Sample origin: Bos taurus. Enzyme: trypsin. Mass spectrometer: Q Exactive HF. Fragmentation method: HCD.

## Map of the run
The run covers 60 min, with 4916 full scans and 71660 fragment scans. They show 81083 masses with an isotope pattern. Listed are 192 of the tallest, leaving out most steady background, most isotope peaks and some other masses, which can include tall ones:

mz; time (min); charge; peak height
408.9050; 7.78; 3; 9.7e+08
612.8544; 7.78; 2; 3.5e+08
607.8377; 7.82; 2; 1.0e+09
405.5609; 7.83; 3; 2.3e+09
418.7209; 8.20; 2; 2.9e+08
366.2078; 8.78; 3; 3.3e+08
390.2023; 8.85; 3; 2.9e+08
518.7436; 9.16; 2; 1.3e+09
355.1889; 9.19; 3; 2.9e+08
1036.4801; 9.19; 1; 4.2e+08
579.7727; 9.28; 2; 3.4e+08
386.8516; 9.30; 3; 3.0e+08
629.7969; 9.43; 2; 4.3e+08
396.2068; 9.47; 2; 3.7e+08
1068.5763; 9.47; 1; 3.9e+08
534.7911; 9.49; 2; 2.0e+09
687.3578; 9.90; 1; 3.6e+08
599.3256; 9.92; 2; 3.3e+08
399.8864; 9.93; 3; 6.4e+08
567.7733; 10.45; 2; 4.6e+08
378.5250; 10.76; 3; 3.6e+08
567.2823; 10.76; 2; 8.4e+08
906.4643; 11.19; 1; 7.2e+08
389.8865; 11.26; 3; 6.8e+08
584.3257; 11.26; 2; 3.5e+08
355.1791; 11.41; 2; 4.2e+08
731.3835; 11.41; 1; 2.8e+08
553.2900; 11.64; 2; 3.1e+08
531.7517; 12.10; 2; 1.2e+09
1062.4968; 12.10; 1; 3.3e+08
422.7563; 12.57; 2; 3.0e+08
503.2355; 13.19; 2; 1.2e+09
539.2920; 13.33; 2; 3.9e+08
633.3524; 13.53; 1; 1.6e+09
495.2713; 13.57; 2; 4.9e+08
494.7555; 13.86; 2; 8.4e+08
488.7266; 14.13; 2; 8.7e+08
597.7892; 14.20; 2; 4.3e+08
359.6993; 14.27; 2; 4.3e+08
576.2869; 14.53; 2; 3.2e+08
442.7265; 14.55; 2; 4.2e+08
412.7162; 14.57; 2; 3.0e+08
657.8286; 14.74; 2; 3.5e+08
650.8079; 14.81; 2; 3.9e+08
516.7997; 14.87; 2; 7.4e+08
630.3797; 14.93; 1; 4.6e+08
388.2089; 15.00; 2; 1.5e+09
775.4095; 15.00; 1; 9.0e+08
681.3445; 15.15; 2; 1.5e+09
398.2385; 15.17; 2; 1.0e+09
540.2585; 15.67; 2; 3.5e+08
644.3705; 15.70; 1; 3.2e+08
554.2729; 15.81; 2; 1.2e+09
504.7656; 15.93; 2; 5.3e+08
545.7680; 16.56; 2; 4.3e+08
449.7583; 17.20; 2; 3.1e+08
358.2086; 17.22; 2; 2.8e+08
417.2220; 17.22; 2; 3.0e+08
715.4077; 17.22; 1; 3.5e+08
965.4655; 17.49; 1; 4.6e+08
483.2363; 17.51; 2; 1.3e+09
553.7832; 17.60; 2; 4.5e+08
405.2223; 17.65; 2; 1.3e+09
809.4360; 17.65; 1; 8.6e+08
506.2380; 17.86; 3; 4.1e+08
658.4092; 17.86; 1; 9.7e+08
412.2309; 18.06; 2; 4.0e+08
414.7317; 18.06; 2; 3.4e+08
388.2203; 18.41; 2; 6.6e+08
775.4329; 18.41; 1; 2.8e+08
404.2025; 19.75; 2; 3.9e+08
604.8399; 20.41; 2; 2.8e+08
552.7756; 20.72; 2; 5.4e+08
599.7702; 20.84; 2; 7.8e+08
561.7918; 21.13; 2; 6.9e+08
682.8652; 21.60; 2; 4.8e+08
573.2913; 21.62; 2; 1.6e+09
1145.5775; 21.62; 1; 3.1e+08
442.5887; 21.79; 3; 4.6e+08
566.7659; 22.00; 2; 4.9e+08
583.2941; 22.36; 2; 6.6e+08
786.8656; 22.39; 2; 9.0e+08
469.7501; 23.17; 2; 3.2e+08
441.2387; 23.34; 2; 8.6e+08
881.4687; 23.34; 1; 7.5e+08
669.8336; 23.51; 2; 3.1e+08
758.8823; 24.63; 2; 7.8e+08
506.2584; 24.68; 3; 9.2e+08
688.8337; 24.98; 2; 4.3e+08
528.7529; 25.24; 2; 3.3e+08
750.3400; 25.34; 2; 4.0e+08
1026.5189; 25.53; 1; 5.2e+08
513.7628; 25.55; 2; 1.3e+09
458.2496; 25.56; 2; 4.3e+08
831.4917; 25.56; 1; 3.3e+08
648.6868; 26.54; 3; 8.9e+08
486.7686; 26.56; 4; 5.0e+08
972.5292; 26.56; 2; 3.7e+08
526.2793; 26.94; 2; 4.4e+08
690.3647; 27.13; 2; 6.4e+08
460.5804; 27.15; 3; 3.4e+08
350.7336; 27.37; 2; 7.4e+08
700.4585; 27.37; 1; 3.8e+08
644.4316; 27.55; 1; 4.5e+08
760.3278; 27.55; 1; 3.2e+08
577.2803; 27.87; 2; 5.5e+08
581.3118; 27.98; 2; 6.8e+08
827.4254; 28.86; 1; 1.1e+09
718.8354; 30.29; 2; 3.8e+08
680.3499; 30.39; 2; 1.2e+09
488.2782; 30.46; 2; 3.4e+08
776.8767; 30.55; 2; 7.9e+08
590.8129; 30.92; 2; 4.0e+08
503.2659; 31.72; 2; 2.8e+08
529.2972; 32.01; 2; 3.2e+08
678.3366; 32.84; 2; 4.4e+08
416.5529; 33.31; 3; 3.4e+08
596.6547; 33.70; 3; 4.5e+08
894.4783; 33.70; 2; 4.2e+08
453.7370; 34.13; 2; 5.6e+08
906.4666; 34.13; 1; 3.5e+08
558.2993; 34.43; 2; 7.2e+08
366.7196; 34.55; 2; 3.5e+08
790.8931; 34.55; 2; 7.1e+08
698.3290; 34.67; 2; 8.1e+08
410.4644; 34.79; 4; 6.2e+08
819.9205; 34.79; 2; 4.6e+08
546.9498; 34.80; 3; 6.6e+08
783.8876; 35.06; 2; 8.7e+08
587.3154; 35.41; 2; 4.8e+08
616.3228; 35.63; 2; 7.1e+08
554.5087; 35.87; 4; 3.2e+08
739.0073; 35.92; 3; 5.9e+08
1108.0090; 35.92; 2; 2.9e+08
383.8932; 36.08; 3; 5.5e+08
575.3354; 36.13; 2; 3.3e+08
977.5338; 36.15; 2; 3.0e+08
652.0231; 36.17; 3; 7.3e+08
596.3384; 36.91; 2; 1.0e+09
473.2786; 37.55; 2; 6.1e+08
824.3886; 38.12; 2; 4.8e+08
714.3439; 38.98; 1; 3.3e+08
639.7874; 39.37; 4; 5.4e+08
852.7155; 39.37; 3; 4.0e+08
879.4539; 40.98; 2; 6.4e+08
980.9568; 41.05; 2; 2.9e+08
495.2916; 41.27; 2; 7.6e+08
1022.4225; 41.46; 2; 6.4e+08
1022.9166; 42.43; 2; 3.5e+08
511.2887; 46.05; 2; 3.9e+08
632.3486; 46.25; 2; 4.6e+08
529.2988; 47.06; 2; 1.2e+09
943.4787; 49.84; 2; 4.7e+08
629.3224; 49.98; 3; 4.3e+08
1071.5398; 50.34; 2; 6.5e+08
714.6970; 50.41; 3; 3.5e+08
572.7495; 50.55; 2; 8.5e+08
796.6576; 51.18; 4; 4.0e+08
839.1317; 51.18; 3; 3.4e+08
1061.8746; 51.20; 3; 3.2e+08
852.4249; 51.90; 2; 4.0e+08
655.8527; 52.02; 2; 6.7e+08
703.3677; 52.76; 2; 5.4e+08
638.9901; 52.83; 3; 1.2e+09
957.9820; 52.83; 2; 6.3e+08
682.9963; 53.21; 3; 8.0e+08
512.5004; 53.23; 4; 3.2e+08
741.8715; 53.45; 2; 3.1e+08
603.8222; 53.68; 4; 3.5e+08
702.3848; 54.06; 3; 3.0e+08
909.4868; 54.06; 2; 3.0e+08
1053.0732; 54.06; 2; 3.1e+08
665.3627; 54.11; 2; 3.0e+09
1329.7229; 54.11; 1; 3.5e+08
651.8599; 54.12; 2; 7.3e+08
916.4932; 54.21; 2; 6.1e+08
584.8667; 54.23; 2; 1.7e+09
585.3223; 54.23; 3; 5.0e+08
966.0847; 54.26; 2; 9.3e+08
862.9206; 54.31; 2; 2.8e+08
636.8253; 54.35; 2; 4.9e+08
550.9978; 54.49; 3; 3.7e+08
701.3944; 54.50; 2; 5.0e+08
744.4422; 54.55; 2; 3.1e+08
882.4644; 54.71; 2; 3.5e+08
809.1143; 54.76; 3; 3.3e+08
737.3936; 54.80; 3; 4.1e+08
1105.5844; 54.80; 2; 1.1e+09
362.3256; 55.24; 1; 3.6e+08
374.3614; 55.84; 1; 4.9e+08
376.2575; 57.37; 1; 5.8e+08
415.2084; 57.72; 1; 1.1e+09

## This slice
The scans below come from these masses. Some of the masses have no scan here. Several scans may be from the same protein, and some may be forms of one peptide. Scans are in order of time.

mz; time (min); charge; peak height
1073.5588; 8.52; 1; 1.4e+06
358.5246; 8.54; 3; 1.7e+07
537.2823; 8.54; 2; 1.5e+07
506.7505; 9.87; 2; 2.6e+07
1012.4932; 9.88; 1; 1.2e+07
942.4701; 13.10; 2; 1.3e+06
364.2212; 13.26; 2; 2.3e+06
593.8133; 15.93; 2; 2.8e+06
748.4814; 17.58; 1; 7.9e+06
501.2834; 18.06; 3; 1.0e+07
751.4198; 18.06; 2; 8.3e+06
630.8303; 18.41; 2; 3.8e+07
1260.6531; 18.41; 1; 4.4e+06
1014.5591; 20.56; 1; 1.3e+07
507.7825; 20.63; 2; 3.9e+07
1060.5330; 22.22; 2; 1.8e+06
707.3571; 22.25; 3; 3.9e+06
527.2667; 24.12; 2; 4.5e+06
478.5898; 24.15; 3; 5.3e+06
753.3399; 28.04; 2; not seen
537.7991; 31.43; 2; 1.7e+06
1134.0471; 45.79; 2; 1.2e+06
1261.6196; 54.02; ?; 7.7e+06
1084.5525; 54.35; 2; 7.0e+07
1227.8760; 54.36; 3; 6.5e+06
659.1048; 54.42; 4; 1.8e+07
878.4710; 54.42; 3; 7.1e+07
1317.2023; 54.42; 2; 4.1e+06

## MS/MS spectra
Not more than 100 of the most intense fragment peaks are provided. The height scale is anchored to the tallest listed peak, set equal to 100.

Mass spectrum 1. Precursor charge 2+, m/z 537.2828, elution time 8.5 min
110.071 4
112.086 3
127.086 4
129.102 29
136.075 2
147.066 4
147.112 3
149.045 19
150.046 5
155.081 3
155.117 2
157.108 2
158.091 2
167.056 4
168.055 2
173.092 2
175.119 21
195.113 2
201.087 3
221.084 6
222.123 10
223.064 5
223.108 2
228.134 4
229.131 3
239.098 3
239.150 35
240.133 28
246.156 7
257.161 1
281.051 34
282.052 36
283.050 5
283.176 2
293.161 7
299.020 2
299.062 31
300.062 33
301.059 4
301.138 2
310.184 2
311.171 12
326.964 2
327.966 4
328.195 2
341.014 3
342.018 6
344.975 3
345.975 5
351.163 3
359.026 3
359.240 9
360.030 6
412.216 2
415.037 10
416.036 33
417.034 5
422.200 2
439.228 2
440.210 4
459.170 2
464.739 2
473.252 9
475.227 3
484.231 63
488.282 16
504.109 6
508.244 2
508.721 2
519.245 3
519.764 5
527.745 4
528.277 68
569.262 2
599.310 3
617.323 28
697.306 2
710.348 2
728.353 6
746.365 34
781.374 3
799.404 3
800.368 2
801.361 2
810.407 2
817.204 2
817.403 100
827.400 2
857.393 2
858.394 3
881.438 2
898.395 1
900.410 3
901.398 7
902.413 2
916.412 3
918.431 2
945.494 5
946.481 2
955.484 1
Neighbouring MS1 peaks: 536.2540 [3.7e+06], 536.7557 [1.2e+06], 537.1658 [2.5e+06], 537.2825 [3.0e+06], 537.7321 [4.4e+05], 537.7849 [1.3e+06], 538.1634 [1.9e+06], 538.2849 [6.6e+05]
Proposed sequence: QKAEEELAR (confidence 99%)
Protein: Desmoplakin (DSP, E1BKT9)
Fragment annotation: 175.119 -> y1+, 246.156 -> y2+, 359.240 -> y3+, 488.282 -> y4+, 617.323 -> y5+, 746.365 -> y6+, 817.403 -> y7+, 945.494 -> y8+, 473.252 -> y8++, 257.161 -> b2+, 328.195 -> b3+, 157.108 -> y1-H2O+, 158.091 -> y1-NH3+, 229.131 -> y2-NH3+, 599.310 -> y5-H2O+, 728.353 -> y6-H2O+, 800.368 -> y7-NH3+, 464.739 -> y8-NH3++, 239.150 -> b2-H2O+, 240.133 -> b2-NH3+, 310.184 -> b3-H2O+, 311.171 -> b3-NH3+, 439.228 -> b4-H2O+, 440.210 -> b4-NH3+, 697.306 -> b6-H2O+, 881.438 -> b8-H2O+, 528.277 -> prec-H2O++, 173.092 -> internal-AE-CO, 201.087 -> internal-AE, 459.170 -> internal-AEEE, 112.086 -> Imm-R-NH3

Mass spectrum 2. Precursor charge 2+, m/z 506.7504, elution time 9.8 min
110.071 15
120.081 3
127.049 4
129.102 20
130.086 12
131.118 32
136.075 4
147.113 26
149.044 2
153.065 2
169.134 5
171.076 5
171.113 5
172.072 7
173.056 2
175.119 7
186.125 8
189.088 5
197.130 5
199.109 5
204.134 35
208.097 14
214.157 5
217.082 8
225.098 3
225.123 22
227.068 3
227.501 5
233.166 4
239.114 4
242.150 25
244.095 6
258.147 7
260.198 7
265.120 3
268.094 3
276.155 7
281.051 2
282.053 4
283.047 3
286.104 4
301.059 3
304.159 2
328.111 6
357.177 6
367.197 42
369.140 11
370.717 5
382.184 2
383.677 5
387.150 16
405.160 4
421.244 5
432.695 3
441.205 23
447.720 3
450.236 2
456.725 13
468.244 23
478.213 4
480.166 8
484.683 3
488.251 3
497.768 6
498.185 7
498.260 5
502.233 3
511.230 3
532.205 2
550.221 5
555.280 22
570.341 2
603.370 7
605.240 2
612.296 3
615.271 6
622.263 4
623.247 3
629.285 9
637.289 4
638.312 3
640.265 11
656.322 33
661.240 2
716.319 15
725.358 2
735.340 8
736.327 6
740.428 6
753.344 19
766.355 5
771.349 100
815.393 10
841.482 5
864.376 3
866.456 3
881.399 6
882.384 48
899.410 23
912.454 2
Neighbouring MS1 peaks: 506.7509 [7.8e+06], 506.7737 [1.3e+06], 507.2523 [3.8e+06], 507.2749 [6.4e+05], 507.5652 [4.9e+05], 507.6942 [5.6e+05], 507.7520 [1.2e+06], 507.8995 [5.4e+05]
Proposed sequence: LQDTSTYGK (confidence 99%)
Protein: Desmoplakin (DSP, E1BKT9)
Fragment annotation: 147.113 -> y1+, 204.134 -> y2+, 367.197 -> y3+, 468.244 -> y4+, 555.280 -> y5+, 656.322 -> y6+, 771.349 -> y7+, 899.410 -> y8+, 242.150 -> b2+, 357.177 -> b3+, 129.102 -> y1-H2O+, 130.086 -> y1-NH3+, 186.125 -> y2-H2O+, 450.236 -> y4-H2O+, 638.312 -> y6-H2O+, 753.344 -> y7-H2O+, 881.399 -> y8-H2O+, 882.384 -> y8-NH3+, 225.123 -> b2-NH3+, 214.157 -> a2+, 171.076 -> internal-TS-H2O, 189.088 -> internal-TS, 217.082 -> internal-DT, 244.095 -> internal-QD, 265.120 -> internal-TY, 405.160 -> internal-DTST, 136.075 -> Imm-Y
Likely interfering peptide: GNTHTEILK/2 at m/z 506.77, with 172.072 -> b2+, 260.198 -> y2+, 603.370 -> y5+, 640.265 -> b6+, 740.428 -> y6+, 841.482 -> y7+

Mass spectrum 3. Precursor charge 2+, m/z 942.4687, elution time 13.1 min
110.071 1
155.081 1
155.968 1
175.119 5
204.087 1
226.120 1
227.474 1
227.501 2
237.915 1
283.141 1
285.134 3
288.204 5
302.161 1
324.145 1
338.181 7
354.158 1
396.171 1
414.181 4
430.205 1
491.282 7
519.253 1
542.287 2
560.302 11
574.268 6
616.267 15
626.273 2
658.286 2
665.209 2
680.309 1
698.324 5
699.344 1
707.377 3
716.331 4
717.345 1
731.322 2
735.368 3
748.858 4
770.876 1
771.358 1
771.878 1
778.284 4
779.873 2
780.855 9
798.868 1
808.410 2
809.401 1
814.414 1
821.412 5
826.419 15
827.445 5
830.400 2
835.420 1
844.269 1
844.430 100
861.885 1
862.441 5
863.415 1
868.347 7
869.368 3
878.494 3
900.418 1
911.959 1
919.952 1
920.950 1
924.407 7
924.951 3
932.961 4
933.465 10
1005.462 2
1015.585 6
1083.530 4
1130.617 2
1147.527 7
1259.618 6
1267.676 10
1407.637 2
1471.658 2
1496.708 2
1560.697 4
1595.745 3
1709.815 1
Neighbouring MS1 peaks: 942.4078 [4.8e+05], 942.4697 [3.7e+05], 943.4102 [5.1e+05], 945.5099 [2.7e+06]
Proposed sequence: GRSEADHDKNATIAELR picked at isotope +1 (confidence 99%)
Protein: Desmoplakin (DSP, E1BKT9)
Fragment annotation: 175.119 -> y1+, 288.204 -> y2+, 1015.585 -> y9+, 1130.617 -> y10+, 1267.676 -> y11+, 835.420 -> y15++, 430.205 -> b4+, 616.267 -> b6+, 868.347 -> b8+, 698.324 -> b13++, 1595.745 -> b15+, 932.961 -> prec-H2O++, 933.465 -> prec-NH3++, 110.071 -> Imm-H

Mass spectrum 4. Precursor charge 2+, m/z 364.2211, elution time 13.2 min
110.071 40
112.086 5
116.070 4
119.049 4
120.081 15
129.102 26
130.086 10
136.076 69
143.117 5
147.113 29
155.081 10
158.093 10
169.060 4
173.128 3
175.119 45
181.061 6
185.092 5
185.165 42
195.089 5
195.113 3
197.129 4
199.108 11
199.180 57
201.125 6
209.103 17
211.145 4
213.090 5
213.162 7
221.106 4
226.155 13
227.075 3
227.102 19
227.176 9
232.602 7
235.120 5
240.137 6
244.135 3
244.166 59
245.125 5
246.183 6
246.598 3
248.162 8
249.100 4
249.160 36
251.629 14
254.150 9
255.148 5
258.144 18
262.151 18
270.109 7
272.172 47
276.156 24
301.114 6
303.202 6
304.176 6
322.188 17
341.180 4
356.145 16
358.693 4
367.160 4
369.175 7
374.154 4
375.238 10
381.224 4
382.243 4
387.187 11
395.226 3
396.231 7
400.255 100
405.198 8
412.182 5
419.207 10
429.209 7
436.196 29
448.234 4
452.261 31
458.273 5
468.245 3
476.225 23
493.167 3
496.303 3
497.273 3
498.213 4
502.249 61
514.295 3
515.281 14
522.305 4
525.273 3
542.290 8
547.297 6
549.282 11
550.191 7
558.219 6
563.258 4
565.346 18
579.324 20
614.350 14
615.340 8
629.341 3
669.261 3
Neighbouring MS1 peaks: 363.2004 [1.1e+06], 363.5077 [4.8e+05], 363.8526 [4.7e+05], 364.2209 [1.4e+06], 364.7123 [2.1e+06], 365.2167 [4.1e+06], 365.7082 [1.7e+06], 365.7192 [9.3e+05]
Proposed sequence: LVDPGVK (confidence 99%)
Protein: Signal recognition particle subunit SRP54 (SRP54, Q2T9U1)
Fragment annotation: 147.113 -> y1+, 246.183 -> y2+, 303.202 -> y3+, 400.255 -> y4+, 515.281 -> y5+, 258.144 -> y5++, 614.350 -> y6+, 213.162 -> b2+, 129.102 -> y1-H2O+, 130.086 -> y1-NH3+, 382.243 -> y4-H2O+, 497.273 -> y5-H2O+, 185.165 -> a2+

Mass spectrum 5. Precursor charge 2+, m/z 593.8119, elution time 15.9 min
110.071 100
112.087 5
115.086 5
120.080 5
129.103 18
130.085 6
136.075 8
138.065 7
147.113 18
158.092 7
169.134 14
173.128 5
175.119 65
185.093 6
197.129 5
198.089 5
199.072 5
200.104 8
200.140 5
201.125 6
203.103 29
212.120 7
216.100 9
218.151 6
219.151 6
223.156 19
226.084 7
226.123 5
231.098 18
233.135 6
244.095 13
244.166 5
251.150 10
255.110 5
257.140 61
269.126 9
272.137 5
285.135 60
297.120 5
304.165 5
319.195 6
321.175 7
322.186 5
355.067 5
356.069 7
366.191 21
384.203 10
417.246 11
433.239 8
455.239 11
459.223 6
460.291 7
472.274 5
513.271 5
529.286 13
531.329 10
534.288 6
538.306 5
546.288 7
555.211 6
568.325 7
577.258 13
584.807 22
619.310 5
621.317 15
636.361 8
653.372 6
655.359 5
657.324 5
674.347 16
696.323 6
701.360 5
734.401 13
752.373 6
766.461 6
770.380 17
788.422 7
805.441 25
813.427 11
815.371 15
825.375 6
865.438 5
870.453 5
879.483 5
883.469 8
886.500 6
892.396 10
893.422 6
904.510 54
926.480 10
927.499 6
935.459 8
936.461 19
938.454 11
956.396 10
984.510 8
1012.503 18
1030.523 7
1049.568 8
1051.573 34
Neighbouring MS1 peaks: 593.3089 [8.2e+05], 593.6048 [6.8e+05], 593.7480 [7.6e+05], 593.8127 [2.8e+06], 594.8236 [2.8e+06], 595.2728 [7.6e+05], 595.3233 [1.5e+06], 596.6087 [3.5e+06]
Proposed sequence: ENLRQEIER (confidence 99%)
Protein: Desmoplakin (DSP, E1BKT9)
Fragment annotation: 175.119 -> y1+, 304.165 -> y2+, 417.246 -> y3+, 546.288 -> y4+, 674.347 -> y5+, 472.274 -> y7++, 529.286 -> y8++, 244.095 -> b2+, 513.271 -> b4+, 257.140 -> b4++, 321.175 -> b5++, 770.380 -> b6+, 883.469 -> b7+, 1012.503 -> b8+, 158.092 -> y1-NH3+, 657.324 -> y5-NH3+, 813.427 -> y6-NH3+, 226.084 -> b2-H2O+, 752.373 -> b6-H2O+, 865.438 -> b7-H2O+, 216.100 -> a2+, 984.510 -> a8+, 584.807 -> prec-H2O++, 112.087 -> Imm-R-NH3

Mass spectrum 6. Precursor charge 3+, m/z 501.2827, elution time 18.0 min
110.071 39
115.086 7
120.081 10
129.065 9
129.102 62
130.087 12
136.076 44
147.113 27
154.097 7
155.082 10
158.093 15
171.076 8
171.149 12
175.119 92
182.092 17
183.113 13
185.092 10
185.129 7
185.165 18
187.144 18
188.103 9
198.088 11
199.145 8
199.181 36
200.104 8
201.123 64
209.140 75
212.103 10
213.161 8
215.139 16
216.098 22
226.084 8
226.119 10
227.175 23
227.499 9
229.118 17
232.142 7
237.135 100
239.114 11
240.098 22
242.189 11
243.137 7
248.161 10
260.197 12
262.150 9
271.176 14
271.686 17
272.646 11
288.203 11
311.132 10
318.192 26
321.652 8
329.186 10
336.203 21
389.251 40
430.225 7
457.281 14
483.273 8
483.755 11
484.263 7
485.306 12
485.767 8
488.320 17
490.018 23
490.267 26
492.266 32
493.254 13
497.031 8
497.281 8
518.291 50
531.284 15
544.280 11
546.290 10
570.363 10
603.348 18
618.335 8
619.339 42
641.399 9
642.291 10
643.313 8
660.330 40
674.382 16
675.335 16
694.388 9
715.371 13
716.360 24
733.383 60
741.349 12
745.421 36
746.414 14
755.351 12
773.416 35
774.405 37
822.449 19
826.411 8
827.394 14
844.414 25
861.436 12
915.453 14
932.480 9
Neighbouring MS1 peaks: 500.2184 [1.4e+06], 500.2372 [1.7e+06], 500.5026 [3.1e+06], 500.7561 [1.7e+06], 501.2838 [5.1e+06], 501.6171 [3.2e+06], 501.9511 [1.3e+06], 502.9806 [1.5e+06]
Proposed sequence: LKNTLAQNTETLR (confidence 99%)
Protein: Desmoplakin (DSP, E1BKT9)
Fragment annotation: 175.119 -> y1+, 288.203 -> y2+, 389.251 -> y3+, 518.291 -> y4+, 619.339 -> y5+, 733.383 -> y6+, 861.436 -> y7+, 932.480 -> y8+, 242.189 -> b2+, 457.281 -> b4+, 570.363 -> b5+, 641.399 -> b6+, 158.093 -> y1-NH3+, 271.176 -> y2-NH3+, 715.371 -> y6-H2O+, 716.360 -> y6-NH3+, 844.414 -> y7-NH3+, 915.453 -> y8-NH3+, 484.263 -> b9-NH3++

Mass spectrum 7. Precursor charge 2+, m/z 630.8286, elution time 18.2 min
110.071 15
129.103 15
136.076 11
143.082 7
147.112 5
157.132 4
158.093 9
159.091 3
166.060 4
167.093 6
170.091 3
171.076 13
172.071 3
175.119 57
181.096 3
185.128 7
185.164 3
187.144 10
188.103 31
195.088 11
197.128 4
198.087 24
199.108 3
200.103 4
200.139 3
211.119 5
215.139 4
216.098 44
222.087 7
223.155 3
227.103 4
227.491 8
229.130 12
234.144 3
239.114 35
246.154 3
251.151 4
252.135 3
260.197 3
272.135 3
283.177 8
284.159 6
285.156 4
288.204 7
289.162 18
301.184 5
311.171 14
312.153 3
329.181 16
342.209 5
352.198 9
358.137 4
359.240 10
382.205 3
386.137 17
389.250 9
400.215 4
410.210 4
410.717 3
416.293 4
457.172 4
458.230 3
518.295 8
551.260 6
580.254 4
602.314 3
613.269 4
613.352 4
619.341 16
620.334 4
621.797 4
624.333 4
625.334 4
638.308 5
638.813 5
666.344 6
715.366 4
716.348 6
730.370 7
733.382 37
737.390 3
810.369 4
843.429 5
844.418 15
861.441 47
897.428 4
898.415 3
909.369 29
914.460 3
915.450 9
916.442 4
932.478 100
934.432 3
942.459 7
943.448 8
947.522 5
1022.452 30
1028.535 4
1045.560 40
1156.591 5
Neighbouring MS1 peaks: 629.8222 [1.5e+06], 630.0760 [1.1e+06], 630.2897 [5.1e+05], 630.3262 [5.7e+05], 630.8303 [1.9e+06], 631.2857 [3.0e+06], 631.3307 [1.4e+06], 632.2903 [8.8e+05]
Relative to scan 6, this peptide measures about 241.18 Da lighter. The peaks in common include that scan's y1+, y2+, y3+, y4+, y5+, y6+, y7+ and y8+. Moved by the same mass: scan 6's b4+ to 216.098 (b2+ here), b5+ to 329.181 (b3+ here), b6+ to 400.215 (b4+ here).
Proposed sequence: NTLAQNTETLR (confidence 99%)
Protein: Desmoplakin (DSP, E1BKT9)
Fragment annotation: 175.119 -> y1+, 288.204 -> y2+, 389.250 -> y3+, 518.295 -> y4+, 619.341 -> y5+, 733.382 -> y6+, 861.441 -> y7+, 932.478 -> y8+, 1045.560 -> y9+, 216.098 -> b2+, 329.181 -> b3+, 400.215 -> b4+, 158.093 -> y1-NH3+, 602.314 -> y5-NH3+, 715.366 -> y6-H2O+, 843.429 -> y7-H2O+, 844.418 -> y7-NH3+, 914.460 -> y8-H2O+, 915.450 -> y8-NH3+, 458.230 -> y8-NH3++, 1028.535 -> y9-NH3+, 198.087 -> b2-H2O+, 311.171 -> b3-H2O+, 312.153 -> b3-NH3+, 382.205 -> b4-H2O+, 188.103 -> a2+, 301.184 -> a3+, 157.132 -> internal-LA-CO, 185.128 -> internal-LA, 187.144 -> internal-TL-CO, 197.128 -> internal-TL-H2O, 200.103 -> internal-AQ, 215.139 -> internal-TL

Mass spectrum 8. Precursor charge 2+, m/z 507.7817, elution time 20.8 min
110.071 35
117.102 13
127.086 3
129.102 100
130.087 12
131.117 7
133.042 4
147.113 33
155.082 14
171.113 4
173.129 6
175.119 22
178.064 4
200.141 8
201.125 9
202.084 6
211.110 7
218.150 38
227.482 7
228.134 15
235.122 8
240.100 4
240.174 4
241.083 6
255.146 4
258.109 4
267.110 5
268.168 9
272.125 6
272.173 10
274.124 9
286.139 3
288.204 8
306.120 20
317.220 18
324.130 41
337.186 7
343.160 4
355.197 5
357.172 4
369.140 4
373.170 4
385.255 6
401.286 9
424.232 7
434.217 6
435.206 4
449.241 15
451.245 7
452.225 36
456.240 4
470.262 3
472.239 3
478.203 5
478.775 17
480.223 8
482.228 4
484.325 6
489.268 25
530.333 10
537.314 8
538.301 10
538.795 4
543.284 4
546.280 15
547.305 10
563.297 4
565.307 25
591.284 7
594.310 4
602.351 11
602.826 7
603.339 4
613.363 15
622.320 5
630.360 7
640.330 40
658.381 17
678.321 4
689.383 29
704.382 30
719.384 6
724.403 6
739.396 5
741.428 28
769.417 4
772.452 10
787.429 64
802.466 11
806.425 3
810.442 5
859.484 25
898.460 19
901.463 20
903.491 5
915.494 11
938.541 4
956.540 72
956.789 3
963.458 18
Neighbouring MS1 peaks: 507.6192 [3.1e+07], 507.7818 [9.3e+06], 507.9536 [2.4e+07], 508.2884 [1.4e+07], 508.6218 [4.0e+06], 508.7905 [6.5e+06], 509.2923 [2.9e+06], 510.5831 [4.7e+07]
Proposed sequence: VQEQELLR (confidence 99%)
Protein: Desmoplakin (DSP, E1BKT9)
Fragment annotation: 175.119 -> y1+, 288.204 -> y2+, 401.286 -> y3+, 530.333 -> y4+, 658.381 -> y5+, 787.429 -> y6+, 915.494 -> y7+, 228.134 -> b2+, 357.172 -> b3+, 769.417 -> y6-H2O+, 898.460 -> y7-NH3+, 449.241 -> y7-H2O++, 211.110 -> b2-NH3+, 200.141 -> a2+

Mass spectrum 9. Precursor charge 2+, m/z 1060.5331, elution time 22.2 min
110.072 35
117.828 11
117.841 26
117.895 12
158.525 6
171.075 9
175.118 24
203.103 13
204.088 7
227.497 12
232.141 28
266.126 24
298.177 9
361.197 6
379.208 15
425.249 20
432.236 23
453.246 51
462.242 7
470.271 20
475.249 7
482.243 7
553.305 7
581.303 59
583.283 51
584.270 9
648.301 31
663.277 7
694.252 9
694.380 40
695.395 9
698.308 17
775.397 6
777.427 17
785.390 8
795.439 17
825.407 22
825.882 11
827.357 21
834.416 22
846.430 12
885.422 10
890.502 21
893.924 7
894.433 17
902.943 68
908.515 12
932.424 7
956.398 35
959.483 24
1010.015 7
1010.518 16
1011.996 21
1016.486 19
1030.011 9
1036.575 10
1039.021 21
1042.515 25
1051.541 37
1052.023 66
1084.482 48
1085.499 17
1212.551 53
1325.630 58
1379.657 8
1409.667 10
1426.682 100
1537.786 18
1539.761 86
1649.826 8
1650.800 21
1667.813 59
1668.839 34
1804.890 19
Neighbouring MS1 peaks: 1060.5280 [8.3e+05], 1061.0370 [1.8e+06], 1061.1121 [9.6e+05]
Proposed sequence: TTIHQLTLQKEEDTSGYR (confidence 99%)
Protein: Desmoplakin (DSP, E1BKT9)
Fragment annotation: 175.118 -> y1+, 482.243 -> y4+, 583.283 -> y5+, 698.308 -> y6+, 827.357 -> y7+, 956.398 -> y8+, 1084.482 -> y9+, 1212.551 -> y10+, 1325.630 -> y11+, 1426.682 -> y12+, 1539.761 -> y13+, 1667.813 -> y14+, 834.416 -> y14++, 1804.890 -> y15+, 902.943 -> y15++, 959.483 -> y16++, 1010.015 -> y17++, 203.103 -> b2+, 453.246 -> b4+, 581.303 -> b5+, 694.380 -> b6+, 795.439 -> b7+, 908.515 -> b8+, 1036.575 -> b9+, 1537.786 -> b13+, 1409.667 -> y12-NH3+, 1649.826 -> y14-H2O+, 1650.800 -> y14-NH3+, 825.407 -> y14-H2O++, 893.924 -> y15-H2O++, 894.433 -> y15-NH3++, 298.177 -> b3-H2O+, 777.427 -> b7-H2O+, 890.502 -> b8-H2O+, 425.249 -> a4+, 553.305 -> a5+, 1051.541 -> prec-H2O++, 1052.023 -> prec-NH3++, 266.126 -> internal-HQ, 379.208 -> internal-IHQ, 110.072 -> Imm-H, 1010.518 -> y17++ isotope

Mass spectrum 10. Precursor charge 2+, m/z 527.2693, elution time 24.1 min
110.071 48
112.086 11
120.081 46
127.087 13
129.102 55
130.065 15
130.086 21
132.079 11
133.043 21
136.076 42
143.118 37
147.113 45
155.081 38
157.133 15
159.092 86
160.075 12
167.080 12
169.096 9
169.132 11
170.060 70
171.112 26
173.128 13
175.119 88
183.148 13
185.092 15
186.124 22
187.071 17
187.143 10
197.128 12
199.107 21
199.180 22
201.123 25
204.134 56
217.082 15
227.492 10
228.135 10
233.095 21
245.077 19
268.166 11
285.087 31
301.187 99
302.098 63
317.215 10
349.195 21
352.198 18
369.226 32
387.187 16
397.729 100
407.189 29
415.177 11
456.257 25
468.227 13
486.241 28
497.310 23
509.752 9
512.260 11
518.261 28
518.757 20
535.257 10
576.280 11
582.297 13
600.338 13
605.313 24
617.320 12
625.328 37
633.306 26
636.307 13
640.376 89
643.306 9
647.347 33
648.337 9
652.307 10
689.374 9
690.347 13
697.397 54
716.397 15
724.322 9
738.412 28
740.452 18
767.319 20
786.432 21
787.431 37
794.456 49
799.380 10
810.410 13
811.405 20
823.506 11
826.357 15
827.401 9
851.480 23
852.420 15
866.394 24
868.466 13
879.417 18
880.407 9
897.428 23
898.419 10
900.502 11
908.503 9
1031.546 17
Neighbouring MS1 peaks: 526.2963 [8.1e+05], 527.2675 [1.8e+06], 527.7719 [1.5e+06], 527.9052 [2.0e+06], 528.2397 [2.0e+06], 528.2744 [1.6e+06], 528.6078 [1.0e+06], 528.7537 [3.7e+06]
Proposed sequence: no reliable match

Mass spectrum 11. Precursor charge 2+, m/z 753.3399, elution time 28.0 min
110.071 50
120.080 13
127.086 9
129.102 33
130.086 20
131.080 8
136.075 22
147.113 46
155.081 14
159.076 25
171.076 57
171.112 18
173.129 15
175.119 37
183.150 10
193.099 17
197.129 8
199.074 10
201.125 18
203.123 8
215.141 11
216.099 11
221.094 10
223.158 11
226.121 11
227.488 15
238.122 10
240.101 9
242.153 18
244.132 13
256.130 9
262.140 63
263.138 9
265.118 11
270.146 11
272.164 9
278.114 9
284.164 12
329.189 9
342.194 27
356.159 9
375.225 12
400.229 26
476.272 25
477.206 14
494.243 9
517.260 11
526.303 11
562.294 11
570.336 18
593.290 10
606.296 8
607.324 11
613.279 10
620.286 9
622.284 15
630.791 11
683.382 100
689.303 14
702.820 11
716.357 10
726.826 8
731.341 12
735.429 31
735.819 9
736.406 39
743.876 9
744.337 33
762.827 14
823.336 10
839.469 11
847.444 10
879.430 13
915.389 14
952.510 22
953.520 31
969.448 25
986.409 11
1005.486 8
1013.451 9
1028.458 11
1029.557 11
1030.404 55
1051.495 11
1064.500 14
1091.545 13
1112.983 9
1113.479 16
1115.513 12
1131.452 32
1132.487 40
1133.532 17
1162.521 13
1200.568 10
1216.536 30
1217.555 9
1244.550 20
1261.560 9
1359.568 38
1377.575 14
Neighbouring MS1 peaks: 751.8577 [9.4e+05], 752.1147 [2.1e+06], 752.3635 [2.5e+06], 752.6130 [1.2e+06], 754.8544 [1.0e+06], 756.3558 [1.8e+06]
Proposed sequence: TGSQYDIQDTIDK + a sodium ion in place of a proton (+21.982 Da) (site open) (confidence 90%)
Protein: Desmoplakin (DSP, E1BKT9)
Fragment annotation: 147.113 -> y1+, 262.140 -> y2+, 375.225 -> y3+, 476.272 -> y4+, 969.448 -> y8+, 630.791 -> y10++, 702.820 -> y12++, 159.076 -> b2+, 915.389 -> b8+, 1030.404 -> b9+, 1131.452 -> b10+, 1244.550 -> b11+, 1359.568 -> b12+, 129.102 -> y1-H2O+, 130.086 -> y1-NH3+, 244.132 -> y2-H2O+, 622.284 -> y10-NH3++, 356.159 -> b4-H2O+, 131.080 -> a2+, 744.337 -> prec-H2O++, 136.075 -> Imm-Y

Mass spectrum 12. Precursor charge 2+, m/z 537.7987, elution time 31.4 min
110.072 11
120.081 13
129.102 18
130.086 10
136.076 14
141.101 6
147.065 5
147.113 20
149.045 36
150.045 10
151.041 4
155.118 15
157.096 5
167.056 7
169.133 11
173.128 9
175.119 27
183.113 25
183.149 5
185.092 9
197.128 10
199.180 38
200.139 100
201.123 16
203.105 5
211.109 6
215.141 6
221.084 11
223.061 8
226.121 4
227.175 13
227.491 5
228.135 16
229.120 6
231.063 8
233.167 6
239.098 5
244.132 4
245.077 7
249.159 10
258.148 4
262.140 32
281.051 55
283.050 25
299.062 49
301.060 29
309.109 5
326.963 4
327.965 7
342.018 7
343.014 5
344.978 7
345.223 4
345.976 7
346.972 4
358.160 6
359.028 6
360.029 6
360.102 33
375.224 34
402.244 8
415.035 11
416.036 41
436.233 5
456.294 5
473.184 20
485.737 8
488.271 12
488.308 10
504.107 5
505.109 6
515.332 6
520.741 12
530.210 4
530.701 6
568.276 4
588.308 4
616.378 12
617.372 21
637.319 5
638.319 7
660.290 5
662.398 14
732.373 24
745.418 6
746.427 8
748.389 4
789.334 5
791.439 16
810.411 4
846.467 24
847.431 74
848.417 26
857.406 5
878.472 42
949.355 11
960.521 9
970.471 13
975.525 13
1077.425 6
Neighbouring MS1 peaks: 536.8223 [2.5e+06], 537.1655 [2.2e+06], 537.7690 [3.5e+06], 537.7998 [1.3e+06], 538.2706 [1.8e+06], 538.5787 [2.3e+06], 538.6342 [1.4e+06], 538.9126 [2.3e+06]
Proposed sequence: VPSEFLVQR (confidence 90%)
Protein: Mannosyl-oligosaccharide glucosidase (MOGS, A0A3Q1M9D9)
Fragment annotation: 175.119 -> y1+, 402.244 -> y3+, 515.332 -> y4+, 662.398 -> y5+, 791.439 -> y6+, 878.472 -> y7+, 975.525 -> y8+, 488.271 -> y8++, 197.128 -> b2+, 169.133 -> a2+, 120.081 -> Imm-F
Likely interfering peptide: LYFLQC(cam)ETC(cam)HSR/3 at m/z 538.58, with 660.290 -> y5+, 789.334 -> y6+, 949.355 -> y7+, 1077.425 -> y8+

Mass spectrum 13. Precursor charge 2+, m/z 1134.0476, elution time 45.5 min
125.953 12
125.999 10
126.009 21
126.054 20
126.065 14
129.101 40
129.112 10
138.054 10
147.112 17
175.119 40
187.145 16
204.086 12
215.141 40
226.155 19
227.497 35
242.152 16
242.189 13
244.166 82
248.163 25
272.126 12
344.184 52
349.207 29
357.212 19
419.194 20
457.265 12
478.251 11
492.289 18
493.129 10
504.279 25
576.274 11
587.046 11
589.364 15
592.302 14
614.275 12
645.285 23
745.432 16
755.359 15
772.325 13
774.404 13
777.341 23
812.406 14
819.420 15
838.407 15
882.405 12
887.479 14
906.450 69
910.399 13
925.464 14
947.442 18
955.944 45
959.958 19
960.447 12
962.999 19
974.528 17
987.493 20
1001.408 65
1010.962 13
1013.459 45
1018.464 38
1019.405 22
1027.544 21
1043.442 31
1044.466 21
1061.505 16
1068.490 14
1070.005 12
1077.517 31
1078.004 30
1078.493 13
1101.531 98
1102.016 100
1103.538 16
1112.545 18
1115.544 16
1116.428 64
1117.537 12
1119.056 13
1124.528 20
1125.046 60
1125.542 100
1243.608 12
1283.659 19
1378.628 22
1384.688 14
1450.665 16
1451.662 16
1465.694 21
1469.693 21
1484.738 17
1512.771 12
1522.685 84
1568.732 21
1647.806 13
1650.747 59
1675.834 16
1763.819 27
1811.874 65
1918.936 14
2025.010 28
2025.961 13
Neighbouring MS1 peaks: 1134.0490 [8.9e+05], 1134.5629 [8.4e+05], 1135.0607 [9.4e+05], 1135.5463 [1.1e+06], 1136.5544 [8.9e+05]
Proposed sequence: unassigned

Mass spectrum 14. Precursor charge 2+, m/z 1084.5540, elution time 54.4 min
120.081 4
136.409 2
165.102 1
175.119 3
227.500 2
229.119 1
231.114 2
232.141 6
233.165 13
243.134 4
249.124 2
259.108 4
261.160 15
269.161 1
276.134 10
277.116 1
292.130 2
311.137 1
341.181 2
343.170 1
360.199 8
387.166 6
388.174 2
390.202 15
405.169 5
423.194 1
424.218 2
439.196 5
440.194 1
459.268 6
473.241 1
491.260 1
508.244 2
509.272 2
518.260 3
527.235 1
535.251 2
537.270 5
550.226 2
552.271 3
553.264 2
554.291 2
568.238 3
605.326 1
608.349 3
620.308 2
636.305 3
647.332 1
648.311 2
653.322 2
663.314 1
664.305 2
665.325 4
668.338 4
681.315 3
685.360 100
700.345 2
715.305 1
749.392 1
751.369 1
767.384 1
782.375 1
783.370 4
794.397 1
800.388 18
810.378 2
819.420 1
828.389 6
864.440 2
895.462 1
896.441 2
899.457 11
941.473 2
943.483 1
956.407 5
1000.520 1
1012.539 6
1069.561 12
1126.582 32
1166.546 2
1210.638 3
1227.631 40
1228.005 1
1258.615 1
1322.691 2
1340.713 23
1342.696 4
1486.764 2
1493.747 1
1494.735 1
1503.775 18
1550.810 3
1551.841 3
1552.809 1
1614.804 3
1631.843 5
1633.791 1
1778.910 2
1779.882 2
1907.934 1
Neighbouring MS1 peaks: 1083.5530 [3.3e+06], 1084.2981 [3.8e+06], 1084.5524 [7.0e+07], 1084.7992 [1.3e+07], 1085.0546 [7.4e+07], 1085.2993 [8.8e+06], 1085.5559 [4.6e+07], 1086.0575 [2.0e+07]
Proposed sequence: FLEFQYLTGGLVDPEVQGR (confidence 99%)
Protein: Desmoplakin (DSP, E1BKT9)
Fragment annotation: 175.119 -> y1+, 232.141 -> y2+, 360.199 -> y3+, 459.268 -> y4+, 685.360 -> y6+, 800.388 -> y7+, 899.457 -> y8+, 1012.539 -> y9+, 1069.561 -> y10+, 1126.582 -> y11+, 1227.631 -> y12+, 1340.713 -> y13+, 1503.775 -> y14+, 1631.843 -> y15+, 1778.910 -> y16+, 1907.934 -> y17+, 261.160 -> b2+, 390.202 -> b3+, 537.270 -> b4+, 665.325 -> b5+, 828.389 -> b6+, 941.473 -> b7+, 343.170 -> y3-NH3+, 668.338 -> y6-NH3+, 782.375 -> y7-H2O+, 1322.691 -> y13-H2O+, 1486.764 -> y14-NH3+, 1614.804 -> y15-NH3+, 810.378 -> b6-H2O+, 233.165 -> a2+, 509.272 -> a4+, 229.119 -> internal-EV, 243.134 -> internal-LE, 249.124 -> internal-EF-CO, 259.108 -> internal-EF-H2O, 276.134 -> internal-FQ, 277.116 -> internal-EF, 292.130 -> internal-QY, 439.196 -> internal-FQY, 518.260 -> internal-LEFQ, 568.238 -> internal-EFQY, 120.081 -> Imm-F

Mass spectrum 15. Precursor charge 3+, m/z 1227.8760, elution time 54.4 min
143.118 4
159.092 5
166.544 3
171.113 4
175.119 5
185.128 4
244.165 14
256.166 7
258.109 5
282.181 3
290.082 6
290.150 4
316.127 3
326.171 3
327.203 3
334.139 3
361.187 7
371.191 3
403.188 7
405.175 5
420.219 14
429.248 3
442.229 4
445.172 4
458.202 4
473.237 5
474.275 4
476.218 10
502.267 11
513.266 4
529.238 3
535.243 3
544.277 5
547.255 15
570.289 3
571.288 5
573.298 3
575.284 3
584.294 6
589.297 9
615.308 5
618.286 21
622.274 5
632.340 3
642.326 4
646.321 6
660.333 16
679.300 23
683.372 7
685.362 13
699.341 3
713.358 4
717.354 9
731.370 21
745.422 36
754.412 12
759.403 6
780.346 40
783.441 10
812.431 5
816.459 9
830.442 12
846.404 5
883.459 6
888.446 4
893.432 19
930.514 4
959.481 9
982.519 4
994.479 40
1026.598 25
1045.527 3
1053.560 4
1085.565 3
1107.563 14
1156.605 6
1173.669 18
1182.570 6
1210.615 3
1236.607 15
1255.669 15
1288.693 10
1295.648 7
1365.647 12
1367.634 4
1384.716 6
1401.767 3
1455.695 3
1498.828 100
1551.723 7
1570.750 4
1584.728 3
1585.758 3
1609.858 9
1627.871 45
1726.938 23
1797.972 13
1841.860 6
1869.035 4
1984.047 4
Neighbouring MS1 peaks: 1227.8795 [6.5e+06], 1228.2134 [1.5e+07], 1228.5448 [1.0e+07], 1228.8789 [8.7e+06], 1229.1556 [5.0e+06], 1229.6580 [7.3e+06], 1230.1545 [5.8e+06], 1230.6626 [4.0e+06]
Proposed sequence: GLIDYDTFKELC(cam)EQEC(cam)EWEEITITGSDGSTR (confidence 99%)
Protein: Desmoplakin (DSP, E1BKT9)
Fragment annotation: 175.119 -> y1+, 420.219 -> y4+, 535.243 -> y5+, 622.274 -> y6+, 679.300 -> y7+, 780.346 -> y8+, 893.432 -> y9+, 994.479 -> y10+, 1107.563 -> y11+, 1236.607 -> y12+, 1365.647 -> y13+, 1551.723 -> y14+, 171.113 -> b2+, 1182.570 -> b10+, 1295.648 -> b11+, 1455.695 -> b12+, 1584.728 -> b13+, 544.277 -> b5-H2O+, 143.118 -> a2+, 445.172 -> internal-EWE, 159.092 -> Imm-W

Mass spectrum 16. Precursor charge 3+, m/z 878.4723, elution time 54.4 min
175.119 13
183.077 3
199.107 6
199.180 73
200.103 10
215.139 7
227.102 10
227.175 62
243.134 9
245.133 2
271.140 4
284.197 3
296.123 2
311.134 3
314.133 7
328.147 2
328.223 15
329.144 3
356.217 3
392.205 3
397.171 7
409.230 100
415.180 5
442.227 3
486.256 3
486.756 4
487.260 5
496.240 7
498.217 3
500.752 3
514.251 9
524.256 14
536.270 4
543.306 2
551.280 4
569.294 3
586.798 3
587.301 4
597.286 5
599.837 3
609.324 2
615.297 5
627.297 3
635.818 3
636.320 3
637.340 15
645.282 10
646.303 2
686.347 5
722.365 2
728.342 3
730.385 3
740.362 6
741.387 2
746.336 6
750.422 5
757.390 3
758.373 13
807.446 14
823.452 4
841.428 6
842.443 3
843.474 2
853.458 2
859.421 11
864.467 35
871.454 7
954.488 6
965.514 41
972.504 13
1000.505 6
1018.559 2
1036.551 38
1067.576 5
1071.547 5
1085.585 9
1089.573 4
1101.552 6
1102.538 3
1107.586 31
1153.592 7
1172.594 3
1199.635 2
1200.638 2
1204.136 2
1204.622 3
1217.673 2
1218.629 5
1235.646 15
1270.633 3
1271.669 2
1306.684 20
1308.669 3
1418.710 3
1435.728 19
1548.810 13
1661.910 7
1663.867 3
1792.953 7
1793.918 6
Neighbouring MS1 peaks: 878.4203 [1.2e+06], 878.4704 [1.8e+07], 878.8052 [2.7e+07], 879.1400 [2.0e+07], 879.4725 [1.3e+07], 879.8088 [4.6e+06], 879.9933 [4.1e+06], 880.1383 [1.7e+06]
Proposed sequence: LITPESTVMLLEAQAATGGIIDPHR (confidence 99%)
Protein: Desmoplakin (DSP, E1BKT9)
Fragment annotation: 175.119 -> y1+, 409.230 -> y3+, 524.256 -> y4+, 637.340 -> y5+, 750.422 -> y6+, 807.446 -> y7+, 864.467 -> y8+, 965.514 -> y9+, 1036.551 -> y10+, 1107.586 -> y11+, 1235.646 -> y12+, 1306.684 -> y13+, 1435.728 -> y14+, 1548.810 -> y15+, 1153.592 -> y22++, 227.175 -> b2+, 328.223 -> b3+, 972.504 -> b9+, 1085.585 -> b10+, 392.205 -> y3-NH3+, 1089.573 -> y11-H2O+, 1218.629 -> y12-NH3+, 609.324 -> y12-H2O++, 1418.710 -> y14-NH3+, 823.452 -> b8-H2O+, 954.488 -> b9-H2O+, 1067.576 -> b10-H2O+, 199.180 -> a2+, 199.107 -> internal-TP, 200.103 -> internal-AQ, 215.139 -> internal-IT, 227.102 -> internal-PE, 243.134 -> internal-LE, 245.133 -> internal-ML, 271.140 -> internal-AQA, 284.197 -> internal-GII, 296.123 -> internal-PES-H2O, 311.134 -> internal-EAQ-H2O, 314.133 -> internal-PES, 328.147 -> internal-TPE, 329.144 -> internal-EAQ, 356.217 -> internal-LLE, 415.180 -> internal-TPES, 442.227 -> internal-LEAQ, 487.260 -> internal-MLLE, 514.251 -> internal-PESTV

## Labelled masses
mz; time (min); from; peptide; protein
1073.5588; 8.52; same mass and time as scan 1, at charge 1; QKAEEELAR; DSP
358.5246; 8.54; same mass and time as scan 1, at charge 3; QKAEEELAR; DSP
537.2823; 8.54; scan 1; QKAEEELAR; DSP
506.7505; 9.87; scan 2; LQDTSTYGK; DSP
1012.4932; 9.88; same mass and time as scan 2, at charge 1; LQDTSTYGK; DSP
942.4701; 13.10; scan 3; GRSEADHDKNATIAELR picked at isotope +1; DSP
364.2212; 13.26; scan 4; LVDPGVK; SRP54
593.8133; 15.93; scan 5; ENLRQEIER; DSP
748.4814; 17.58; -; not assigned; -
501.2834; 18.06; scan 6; LKNTLAQNTETLR; DSP
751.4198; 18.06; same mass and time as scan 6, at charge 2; LKNTLAQNTETLR; DSP
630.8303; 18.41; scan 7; NTLAQNTETLR; DSP
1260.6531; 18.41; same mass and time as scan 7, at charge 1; NTLAQNTETLR; DSP
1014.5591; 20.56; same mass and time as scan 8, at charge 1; VQEQELLR; DSP
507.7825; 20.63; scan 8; VQEQELLR; DSP
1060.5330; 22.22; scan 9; TTIHQLTLQKEEDTSGYR; DSP
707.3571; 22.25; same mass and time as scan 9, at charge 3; TTIHQLTLQKEEDTSGYR; DSP
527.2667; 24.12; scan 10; not assigned; -
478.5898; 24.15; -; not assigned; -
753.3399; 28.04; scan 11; TGSQYDIQDTIDK + a sodium ion in place of a proton (+21.982 Da) (site open); DSP
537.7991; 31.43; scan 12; VPSEFLVQR; MOGS
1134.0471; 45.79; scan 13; not assigned; -
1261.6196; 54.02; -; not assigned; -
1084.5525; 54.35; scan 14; FLEFQYLTGGLVDPEVQGR; DSP
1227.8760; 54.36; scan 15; GLIDYDTFKELC(cam)EQEC(cam)EWEEITITGSDGSTR; DSP
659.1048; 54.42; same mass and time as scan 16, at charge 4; LITPESTVMLLEAQAATGGIIDPHR; DSP
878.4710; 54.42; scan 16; LITPESTVMLLEAQAATGGIIDPHR; DSP
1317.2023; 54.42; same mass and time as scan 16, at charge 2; LITPESTVMLLEAQAATGGIIDPHR; DSP

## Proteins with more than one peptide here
- Scans 1, 2, 3, 5, 6, 7, 8, 9, 11, 14, 15 and 16: 12 peptides of Desmoplakin (DSP, E1BKT9). These scans cover residues 1385-1402, 1422-1434, 1540-1547, 1581-1589, 1747-1763, 1788-1796, 2049-2073, 2496-2526, 2534-2546, 2744-2762 and 2782-2790 of its 2889 residues.